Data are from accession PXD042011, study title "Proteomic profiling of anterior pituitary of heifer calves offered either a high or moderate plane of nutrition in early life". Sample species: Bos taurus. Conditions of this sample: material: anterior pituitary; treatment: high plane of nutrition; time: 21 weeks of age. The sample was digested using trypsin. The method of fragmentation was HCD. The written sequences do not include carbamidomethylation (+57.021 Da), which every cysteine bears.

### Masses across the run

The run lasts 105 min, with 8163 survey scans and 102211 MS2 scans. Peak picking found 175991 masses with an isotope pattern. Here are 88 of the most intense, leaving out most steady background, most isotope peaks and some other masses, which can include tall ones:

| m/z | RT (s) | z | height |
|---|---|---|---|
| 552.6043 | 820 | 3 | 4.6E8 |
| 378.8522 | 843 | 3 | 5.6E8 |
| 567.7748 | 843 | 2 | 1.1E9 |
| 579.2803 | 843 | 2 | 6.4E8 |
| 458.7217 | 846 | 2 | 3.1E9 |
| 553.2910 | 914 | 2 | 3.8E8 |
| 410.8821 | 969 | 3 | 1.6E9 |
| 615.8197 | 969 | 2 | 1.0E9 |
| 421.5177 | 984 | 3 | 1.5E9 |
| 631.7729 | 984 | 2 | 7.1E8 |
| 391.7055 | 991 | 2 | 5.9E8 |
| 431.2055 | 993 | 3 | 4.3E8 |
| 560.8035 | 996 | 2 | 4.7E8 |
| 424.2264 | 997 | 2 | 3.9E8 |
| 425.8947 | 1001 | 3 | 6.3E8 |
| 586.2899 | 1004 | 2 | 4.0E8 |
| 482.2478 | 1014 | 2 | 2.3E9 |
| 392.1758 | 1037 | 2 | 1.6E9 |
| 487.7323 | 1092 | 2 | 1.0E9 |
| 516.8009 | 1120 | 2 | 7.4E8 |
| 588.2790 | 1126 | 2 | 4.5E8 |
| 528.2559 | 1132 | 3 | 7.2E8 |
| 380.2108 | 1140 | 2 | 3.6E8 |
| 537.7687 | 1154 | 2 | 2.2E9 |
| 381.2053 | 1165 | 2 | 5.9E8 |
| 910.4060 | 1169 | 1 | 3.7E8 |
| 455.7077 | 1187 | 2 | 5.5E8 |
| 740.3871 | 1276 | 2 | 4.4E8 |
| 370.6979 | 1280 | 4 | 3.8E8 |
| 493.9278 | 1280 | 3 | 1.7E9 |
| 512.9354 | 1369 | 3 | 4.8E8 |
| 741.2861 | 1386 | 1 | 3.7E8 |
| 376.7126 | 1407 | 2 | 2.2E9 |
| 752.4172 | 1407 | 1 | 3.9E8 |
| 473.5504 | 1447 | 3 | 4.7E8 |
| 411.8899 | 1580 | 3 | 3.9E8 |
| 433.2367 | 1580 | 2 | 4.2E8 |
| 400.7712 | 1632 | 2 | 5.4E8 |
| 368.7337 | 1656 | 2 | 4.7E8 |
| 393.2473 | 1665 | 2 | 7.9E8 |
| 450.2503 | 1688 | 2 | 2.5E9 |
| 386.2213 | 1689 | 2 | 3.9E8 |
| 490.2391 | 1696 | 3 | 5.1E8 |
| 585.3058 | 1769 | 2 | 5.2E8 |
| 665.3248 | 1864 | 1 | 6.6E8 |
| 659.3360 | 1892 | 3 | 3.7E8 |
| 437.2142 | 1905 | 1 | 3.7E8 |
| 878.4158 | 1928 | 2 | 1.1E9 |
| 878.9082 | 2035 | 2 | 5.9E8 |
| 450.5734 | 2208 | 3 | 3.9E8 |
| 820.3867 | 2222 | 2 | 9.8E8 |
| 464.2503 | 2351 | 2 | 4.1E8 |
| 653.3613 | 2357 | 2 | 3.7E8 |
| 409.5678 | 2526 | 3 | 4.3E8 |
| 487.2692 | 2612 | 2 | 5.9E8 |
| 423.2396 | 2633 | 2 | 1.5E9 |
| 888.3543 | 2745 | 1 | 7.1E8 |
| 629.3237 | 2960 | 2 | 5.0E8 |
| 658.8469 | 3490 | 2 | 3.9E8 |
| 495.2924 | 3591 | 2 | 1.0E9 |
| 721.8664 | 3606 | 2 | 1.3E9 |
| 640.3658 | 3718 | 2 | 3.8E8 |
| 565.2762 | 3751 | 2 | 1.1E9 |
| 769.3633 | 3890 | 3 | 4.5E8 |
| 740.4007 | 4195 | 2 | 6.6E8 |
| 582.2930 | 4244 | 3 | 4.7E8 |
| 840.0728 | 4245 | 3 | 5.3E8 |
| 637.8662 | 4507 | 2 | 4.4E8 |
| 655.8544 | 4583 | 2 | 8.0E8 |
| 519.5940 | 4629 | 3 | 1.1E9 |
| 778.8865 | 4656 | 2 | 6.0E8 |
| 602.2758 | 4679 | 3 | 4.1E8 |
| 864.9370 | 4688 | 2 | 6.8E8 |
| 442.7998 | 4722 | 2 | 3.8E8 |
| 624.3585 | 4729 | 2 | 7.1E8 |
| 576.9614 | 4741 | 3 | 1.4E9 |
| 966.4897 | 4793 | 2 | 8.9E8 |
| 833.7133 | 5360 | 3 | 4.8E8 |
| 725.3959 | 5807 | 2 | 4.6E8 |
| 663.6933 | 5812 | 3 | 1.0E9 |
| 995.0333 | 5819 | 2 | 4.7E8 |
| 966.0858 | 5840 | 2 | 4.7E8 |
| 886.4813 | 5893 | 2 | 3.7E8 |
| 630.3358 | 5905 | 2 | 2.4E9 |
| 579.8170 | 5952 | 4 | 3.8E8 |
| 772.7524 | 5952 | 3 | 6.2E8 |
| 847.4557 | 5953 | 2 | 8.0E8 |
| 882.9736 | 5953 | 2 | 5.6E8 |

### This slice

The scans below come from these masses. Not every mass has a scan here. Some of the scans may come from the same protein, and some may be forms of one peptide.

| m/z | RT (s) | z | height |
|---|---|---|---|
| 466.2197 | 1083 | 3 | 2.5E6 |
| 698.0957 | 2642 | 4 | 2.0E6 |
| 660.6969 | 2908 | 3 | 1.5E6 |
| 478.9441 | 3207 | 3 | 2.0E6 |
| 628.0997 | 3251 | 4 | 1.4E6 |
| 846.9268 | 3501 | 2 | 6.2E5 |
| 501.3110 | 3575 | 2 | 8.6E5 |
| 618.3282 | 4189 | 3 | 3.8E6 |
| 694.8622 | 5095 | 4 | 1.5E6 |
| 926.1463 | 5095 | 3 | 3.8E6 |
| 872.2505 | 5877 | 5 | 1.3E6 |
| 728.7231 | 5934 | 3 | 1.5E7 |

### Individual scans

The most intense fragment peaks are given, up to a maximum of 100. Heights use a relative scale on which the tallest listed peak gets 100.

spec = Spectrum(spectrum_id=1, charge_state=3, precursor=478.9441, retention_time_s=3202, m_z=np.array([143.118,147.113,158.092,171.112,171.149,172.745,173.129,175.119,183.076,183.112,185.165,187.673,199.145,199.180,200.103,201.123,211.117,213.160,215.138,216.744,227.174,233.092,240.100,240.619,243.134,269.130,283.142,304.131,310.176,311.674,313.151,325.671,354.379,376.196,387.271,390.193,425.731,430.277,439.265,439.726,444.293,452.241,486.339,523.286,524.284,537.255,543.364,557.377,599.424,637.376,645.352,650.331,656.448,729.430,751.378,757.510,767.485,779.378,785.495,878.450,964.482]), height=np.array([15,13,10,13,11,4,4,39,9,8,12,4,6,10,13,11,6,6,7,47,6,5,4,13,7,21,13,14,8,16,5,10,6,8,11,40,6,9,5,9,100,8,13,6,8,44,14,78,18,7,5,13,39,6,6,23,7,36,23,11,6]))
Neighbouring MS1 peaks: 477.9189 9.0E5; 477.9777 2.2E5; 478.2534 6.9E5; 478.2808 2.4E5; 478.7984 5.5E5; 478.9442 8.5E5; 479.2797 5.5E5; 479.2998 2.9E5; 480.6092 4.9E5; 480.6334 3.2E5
Leading candidate: ARDHGLEVLGLVR
Posterior probability: 0.99
Other contenders: none close
Explained peaks: {"143.118": "internal GL-CO", "158.092": "y1-NH3", "171.112": "internal GL", "175.119": "y1", "185.165": "internal VL-CO", "211.117": "b2-NH3", "213.160": "internal VL", "215.138": "internal LE-CO", "240.619": "b4²⁺", "243.134": "internal LE", "269.130": "b5²⁺", "325.671": "b6²⁺", "387.271": "y3", "390.193": "b7²⁺", "439.726": "b8²⁺", "444.293": "y4", "537.255": "b5", "557.377": "y5", "650.331": "b6", "656.448": "y6", "767.485": "y7-H2O", "779.378": "b7", "785.495": "y7", "878.450": "b8"}

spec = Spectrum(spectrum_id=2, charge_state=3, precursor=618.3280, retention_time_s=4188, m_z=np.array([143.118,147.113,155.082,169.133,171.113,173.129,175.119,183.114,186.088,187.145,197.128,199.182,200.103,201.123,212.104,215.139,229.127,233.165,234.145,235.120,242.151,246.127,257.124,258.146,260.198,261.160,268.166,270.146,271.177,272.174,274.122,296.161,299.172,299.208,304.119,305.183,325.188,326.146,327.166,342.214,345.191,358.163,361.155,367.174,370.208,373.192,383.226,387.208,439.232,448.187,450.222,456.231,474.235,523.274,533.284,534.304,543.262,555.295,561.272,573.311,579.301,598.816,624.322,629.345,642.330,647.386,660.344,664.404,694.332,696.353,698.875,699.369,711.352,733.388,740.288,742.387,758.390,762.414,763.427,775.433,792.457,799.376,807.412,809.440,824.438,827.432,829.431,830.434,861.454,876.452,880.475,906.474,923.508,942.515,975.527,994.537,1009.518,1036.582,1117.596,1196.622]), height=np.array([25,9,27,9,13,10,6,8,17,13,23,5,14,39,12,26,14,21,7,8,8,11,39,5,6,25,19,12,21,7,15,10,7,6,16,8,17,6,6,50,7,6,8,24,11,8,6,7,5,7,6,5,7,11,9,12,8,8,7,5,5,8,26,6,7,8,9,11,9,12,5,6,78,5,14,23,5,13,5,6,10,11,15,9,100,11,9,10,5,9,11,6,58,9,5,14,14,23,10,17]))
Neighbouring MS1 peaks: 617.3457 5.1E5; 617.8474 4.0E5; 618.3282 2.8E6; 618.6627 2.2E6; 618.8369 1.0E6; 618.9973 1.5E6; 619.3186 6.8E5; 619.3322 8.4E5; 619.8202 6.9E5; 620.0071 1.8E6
Leading candidate: AGAGLSSLCLVLSTRPHN
Posterior probability: 0.99
Other contenders: none close
Explained peaks: {"186.088": "internal GAG", "200.103": "b3", "229.127": "a4", "242.151": "internal AGL", "257.124": "b4", "258.146": "internal GLS", "299.172": "internal GAGL", "342.214": "a5", "345.191": "internal STR", "361.155": "internal SLC", "367.174": "y3", "370.208": "b5", "373.192": "internal CLV", "387.208": "internal LCL", "439.232": "b6-H2O", "448.187": "internal SSLC", "474.235": "internal SLCL", "523.274": "y4", "598.816": "y10²⁺", "624.322": "y5", "694.332": "y6-NH3", "698.875": "y12²⁺", "711.352": "y6", "733.388": "y13-H2O²⁺", "742.387": "y13²⁺", "799.376": "b9-H2O", "807.412": "y7-NH3", "824.438": "y7", "827.432": "y15²⁺", "906.474": "y8-NH3", "923.508": "y8", "1036.582": "y9", "1196.622": "y10"}

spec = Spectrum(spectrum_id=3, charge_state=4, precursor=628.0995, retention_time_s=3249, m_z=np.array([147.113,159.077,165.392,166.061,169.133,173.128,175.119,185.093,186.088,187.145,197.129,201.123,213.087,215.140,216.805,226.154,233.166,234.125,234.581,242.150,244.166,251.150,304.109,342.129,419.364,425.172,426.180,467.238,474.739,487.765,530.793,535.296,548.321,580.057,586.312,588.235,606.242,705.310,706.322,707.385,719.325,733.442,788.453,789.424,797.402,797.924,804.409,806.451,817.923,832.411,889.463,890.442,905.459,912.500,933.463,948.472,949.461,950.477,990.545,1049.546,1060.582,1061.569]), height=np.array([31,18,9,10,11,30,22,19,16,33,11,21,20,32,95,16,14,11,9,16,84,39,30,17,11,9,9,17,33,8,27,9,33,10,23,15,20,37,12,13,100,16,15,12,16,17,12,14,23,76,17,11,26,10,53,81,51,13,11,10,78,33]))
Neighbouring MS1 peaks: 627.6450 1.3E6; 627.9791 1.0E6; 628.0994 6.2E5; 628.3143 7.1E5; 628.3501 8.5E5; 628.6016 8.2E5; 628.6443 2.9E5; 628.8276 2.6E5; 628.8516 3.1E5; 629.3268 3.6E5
Leading candidate: ANVIHATVTTVTLQPTEGKPLYR
Posterior probability: 0.90
Other contenders: none close
Explained peaks: {"175.119": "y1", "186.088": "b2", "530.793": "y9²⁺", "535.296": "b5", "548.321": "y4", "586.312": "y10-NH3²⁺", "707.385": "b7", "733.442": "y6", "788.453": "b8-H2O", "789.424": "b8-NH3", "806.451": "b8", "990.545": "b10-H2O", "1060.582": "y9"}

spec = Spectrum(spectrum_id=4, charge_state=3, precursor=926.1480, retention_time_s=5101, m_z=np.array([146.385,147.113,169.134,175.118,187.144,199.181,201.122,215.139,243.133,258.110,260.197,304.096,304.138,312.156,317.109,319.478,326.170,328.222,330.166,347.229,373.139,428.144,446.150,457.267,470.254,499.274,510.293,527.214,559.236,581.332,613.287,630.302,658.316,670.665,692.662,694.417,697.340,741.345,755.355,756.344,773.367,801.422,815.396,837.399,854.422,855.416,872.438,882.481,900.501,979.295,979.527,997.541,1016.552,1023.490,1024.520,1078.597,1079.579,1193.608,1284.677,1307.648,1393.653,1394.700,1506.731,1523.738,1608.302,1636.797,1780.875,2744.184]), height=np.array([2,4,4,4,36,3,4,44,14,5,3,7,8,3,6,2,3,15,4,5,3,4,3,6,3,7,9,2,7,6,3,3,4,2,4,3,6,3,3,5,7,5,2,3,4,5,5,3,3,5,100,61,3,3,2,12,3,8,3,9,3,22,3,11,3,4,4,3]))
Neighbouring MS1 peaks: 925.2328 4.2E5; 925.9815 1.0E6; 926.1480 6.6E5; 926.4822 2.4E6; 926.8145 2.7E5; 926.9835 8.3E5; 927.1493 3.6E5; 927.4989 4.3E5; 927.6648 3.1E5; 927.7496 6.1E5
Leading candidate: GAEIVADTFRDFAVSTVPVTSTSHLR
Posterior probability: 0.90
Other contenders: none close
Explained peaks: {"175.118": "y1", "258.110": "b3", "470.254": "b5", "499.274": "y9²⁺", "697.340": "b13²⁺", "801.422": "y7", "882.481": "y8-H2O", "900.501": "y8", "979.527": "y9-H2O", "997.541": "y9", "1078.597": "y10-H2O", "1079.579": "y10-NH3", "1284.677": "y12", "1393.653": "b13"}

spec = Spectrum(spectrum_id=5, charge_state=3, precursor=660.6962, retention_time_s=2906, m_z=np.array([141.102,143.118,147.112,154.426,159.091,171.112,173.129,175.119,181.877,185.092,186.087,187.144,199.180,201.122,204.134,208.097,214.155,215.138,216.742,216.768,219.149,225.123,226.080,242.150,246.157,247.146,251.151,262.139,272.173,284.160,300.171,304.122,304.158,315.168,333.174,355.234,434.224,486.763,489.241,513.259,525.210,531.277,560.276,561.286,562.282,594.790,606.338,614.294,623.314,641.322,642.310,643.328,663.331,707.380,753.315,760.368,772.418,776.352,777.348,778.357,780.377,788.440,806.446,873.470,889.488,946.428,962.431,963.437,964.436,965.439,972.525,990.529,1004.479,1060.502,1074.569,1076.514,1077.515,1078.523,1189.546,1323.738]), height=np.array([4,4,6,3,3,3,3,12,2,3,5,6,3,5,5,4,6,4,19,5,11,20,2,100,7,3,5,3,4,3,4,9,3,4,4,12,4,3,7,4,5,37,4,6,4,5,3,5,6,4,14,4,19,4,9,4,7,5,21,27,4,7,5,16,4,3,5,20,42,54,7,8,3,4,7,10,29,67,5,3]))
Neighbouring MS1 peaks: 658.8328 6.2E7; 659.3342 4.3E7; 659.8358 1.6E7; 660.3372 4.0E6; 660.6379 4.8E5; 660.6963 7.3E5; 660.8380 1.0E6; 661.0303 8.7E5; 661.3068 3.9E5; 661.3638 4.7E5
Against scan 3, this peptide measures about 529.30 Da lighter. The peaks in common include that scan's b2, b7 and b8. Shifted by that mass: that scan's y6 to 204.134 (y2 here), y9 to 531.277 (y5 here).
Leading candidate: ANVIHATVTTVTLQPTEGK
Posterior probability: 0.99
Other contenders: none close
Explained peaks: {"147.112": "y1", "186.087": "b2", "204.134": "y2", "315.168": "y3-H2O", "333.174": "y3", "434.224": "y4", "486.763": "y9²⁺", "513.259": "y5-H2O", "531.277": "y5", "606.338": "b6", "641.322": "y6-H2O", "642.310": "y6-NH3", "707.380": "b7", "772.418": "y7", "788.440": "b8-H2O", "806.446": "b8", "873.470": "y8", "889.488": "b9-H2O", "972.525": "y9", "990.529": "b10-H2O"}

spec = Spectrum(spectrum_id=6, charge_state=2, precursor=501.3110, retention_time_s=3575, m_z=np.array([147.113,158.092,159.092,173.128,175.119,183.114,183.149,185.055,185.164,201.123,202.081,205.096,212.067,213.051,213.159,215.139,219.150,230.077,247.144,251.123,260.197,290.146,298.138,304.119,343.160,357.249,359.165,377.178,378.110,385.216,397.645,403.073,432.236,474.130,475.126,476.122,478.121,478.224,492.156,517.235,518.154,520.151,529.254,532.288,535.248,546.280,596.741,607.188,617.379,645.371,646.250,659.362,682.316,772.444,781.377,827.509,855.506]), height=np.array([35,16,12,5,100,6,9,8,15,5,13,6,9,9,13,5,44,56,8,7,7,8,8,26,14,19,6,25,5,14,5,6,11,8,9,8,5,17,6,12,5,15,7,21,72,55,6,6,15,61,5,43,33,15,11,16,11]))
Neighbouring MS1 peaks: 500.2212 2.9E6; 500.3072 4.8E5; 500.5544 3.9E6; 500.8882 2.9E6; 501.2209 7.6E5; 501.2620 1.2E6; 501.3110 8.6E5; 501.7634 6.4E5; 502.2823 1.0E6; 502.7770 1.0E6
Leading candidate: RLDFLPLK
Posterior probability: 0.99
Other contenders: none close
Explained peaks: {"147.113": "y1", "260.197": "y2", "357.249": "y3", "385.216": "b3", "532.288": "b4", "617.379": "a5", "645.371": "b5", "827.509": "y7-H2O", "855.506": "b7"}

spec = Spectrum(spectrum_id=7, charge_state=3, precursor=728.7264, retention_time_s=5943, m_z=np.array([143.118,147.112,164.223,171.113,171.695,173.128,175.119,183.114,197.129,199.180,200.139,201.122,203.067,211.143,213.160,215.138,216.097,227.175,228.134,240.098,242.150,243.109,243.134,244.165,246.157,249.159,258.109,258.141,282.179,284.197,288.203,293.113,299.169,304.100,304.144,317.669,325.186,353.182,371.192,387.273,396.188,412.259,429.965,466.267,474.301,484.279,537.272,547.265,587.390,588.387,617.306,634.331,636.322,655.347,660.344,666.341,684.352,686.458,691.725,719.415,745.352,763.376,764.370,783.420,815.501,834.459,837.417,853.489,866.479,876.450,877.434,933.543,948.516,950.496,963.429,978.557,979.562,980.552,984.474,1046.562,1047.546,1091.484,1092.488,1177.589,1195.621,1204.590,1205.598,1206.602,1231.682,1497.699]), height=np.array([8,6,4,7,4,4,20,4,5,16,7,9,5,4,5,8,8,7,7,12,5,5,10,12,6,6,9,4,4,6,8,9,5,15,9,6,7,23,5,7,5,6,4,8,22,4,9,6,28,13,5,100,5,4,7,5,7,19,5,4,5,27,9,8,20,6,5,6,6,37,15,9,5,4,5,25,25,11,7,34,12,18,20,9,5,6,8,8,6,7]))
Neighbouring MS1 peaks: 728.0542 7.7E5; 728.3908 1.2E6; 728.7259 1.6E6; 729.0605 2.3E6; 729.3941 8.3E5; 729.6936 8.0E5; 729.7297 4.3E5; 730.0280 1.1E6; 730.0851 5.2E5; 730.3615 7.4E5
Leading candidate: EQLLEAVQNLGLLEPGSFAR
Posterior probability: 0.99
Other contenders: none close
Explained peaks: {"175.119": "y1", "240.098": "b2-H2O", "246.157": "y2", "258.109": "b2", "284.197": "internal LGL", "299.169": "internal AVQ", "317.669": "y6²⁺", "353.182": "b3-H2O", "371.192": "b3", "466.267": "b4-H2O", "484.279": "b4", "537.272": "y5", "617.306": "y6-NH3", "634.331": "y6", "666.341": "b6-H2O", "684.352": "b6", "745.352": "y7-H2O", "763.376": "y7", "783.420": "b7", "876.450": "y8", "1046.562": "y10", "1195.621": "b11"}

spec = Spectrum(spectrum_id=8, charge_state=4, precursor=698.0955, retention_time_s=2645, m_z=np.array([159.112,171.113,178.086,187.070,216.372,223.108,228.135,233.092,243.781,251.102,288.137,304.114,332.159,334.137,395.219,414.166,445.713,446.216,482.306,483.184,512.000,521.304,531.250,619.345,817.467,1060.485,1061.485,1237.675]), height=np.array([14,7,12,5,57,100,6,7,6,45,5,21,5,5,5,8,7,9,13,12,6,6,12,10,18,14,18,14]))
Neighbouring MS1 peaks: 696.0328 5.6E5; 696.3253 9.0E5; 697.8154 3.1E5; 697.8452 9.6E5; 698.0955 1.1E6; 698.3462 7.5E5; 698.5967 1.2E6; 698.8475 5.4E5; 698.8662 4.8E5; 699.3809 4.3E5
Leading candidate: SYYSVQTAEWQAHPVHSPHTPLPR picked at isotope +1
Posterior probability: 0.60
Other contenders: none close
Explained peaks: {"223.108": "a2", "228.135": "internal VQ", "233.092": "b2-H2O", "251.102": "b2", "414.166": "b3", "482.306": "y4", "483.184": "b4-H2O", "619.345": "y11²⁺", "817.467": "y7", "1237.675": "y11"}

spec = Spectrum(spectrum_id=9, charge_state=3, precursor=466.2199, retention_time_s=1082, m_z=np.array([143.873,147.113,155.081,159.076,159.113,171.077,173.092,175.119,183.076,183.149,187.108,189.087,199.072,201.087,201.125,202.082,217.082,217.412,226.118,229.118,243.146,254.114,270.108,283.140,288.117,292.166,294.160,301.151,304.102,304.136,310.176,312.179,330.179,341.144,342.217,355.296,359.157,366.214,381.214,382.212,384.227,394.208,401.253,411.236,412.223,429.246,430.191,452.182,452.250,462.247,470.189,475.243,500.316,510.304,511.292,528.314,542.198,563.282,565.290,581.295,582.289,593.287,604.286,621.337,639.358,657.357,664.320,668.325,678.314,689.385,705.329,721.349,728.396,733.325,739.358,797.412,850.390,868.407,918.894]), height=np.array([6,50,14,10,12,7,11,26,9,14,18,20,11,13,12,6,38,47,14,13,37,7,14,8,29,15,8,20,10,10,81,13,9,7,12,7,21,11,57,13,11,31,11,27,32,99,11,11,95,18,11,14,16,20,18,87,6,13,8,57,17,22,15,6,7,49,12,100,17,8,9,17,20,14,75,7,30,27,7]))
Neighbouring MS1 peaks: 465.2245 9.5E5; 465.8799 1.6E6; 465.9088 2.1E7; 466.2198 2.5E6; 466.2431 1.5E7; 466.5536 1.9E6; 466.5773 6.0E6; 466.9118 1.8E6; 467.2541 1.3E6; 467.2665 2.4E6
Leading candidate: RTFGMAEEYHR
Posterior probability: 0.90
Other contenders: none close
Explained peaks: {"175.119": "y1", "312.179": "y2", "462.247": "b4", "475.243": "y3", "565.290": "a5", "593.287": "b5", "604.286": "y4", "664.320": "b6", "733.325": "y5"}

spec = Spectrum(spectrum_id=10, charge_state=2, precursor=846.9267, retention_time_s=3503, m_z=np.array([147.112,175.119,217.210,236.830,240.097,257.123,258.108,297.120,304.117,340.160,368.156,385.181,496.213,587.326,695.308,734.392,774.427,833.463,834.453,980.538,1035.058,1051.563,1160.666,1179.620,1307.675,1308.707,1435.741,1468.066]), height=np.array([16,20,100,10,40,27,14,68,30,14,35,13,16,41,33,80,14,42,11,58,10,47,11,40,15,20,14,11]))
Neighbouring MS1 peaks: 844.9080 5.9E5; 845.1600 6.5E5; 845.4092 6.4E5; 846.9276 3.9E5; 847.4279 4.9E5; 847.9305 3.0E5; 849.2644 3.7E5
Leading candidate: EQGAQQAFVFGQNLR
Posterior probability: 0.99
Other contenders: none close
Explained peaks: {"175.119": "y1", "240.097": "b2-H2O", "257.123": "internal QQ", "258.108": "b2", "297.120": "b3-H2O", "368.156": "b4-H2O", "385.181": "internal QGAQ", "496.213": "b5-H2O", "587.326": "y5", "695.308": "b7-H2O", "734.392": "y6", "833.463": "y7", "980.538": "y8", "1051.563": "y9", "1179.620": "y10", "1307.675": "y11", "1435.741": "y13"}

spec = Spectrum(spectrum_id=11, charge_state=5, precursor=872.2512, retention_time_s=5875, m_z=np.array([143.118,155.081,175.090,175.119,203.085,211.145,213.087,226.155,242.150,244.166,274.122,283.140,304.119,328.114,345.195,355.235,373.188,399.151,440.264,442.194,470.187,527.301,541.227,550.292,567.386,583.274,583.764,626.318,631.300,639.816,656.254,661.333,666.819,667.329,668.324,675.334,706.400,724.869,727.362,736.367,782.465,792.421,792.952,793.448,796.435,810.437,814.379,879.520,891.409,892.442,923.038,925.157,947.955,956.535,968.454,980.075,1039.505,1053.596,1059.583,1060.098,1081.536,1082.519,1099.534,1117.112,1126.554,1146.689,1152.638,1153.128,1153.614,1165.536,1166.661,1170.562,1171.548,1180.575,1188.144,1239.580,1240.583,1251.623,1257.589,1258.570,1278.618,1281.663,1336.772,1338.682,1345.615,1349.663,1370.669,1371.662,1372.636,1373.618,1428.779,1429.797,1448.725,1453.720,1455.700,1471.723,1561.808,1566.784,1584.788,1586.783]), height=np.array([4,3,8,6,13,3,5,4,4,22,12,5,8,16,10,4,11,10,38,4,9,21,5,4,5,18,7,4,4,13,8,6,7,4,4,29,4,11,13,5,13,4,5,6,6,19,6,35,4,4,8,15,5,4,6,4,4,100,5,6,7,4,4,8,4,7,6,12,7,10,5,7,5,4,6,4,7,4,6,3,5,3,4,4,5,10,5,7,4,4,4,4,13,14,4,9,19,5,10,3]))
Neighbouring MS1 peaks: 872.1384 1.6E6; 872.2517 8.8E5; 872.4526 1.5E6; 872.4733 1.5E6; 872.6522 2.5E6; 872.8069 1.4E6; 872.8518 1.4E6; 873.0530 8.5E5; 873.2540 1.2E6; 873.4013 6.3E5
Leading candidate: AMAVLTDHPYASLTLPDDAAADCLFLRPGQPGLPPFLLHR
Posterior probability: 0.99
Other contenders: none close
Explained peaks: {"175.090": "a2", "175.119": "y1", "203.085": "b2", "274.122": "b3", "283.140": "internal PGQ", "328.114": "internal PDD", "345.195": "a4", "373.188": "b4", "399.151": "internal PDDA", "440.264": "y7²⁺", "470.187": "internal PDDAA", "541.227": "internal PDDAAA", "706.400": "y13-NH3²⁺", "727.362": "b14-H2O²⁺", "736.367": "b14²⁺", "782.465": "y6", "792.421": "y21³⁺", "792.952": "y14²⁺", "793.448": "y14²⁺+i", "879.520": "y7", "923.038": "y16²⁺", "925.157": "y25³⁺", "1059.583": "y18²⁺", "1099.534": "b10", "1117.112": "y19²⁺", "1146.689": "y10", "1152.638": "y20²⁺", "1170.562": "b11", "1188.144": "y21²⁺", "1239.580": "b12-H2O", "1257.589": "b12", "1338.682": "y24²⁺", "1370.669": "b13", "1371.662": "b13+i", "1453.720": "b14-H2O", "1471.723": "b14", "1566.784": "b15-H2O", "1584.788": "b15"}

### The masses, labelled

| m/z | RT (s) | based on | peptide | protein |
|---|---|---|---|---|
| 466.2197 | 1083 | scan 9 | RTFGMAEEYHR | NUP93 |
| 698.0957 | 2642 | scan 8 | SYYSVQTAEWQAHPVHSPHTPLPR picked at isotope +1 (uncertain) | PCYOX1L, if the peptide is right |
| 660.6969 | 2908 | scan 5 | ANVIHATVTTVTLQPTEGK | PCYOX1L |
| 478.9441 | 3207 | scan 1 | ARDHGLEVLGLVR | NUDT16 |
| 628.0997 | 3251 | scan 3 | ANVIHATVTTVTLQPTEGKPLYR | PCYOX1L |
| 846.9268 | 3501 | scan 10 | EQGAQQAFVFGQNLR | RANBP3 |
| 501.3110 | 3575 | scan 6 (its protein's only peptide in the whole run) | RLDFLPLK | ZFAND2B (rests on one peptide) |
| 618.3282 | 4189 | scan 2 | AGAGLSSLCLVLSTRPHN | DDAH2 |
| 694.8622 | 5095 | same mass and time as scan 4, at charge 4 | GAEIVADTFRDFAVSTVPVTSTSHLR | DDAH2 |
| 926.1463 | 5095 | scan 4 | GAEIVADTFRDFAVSTVPVTSTSHLR | DDAH2 |
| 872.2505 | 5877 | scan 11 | AMAVLTDHPYASLTLPDDAAADCLFLRPGQPGLPPFLLHR | DDAH2 |
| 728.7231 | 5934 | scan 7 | EQLLEAVQNLGLLEPGSFAR | NUDT16 |

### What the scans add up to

- Scans 1 and 7: 2 peptides of U8 snoRNA-decapping enzyme (NUDT16, A1A4Q9). These scans cover residues 130-142 and 169-188 of its 195 residues.
- Scans 2, 4 and 11: 3 peptides of Putative hydrolase DDAH2 (DDAH2, Q3SX44). These scans cover residues 148-173, 198-237 and 268-285 of its 285 residues.
- Scans 3 and 5: 2 peptides of Prenylcysteine oxidase 1-like (PCYOX1L, Q0P5H1). These scans cover residues 258-280 of its 492 residues. Scan 8 may belong here too.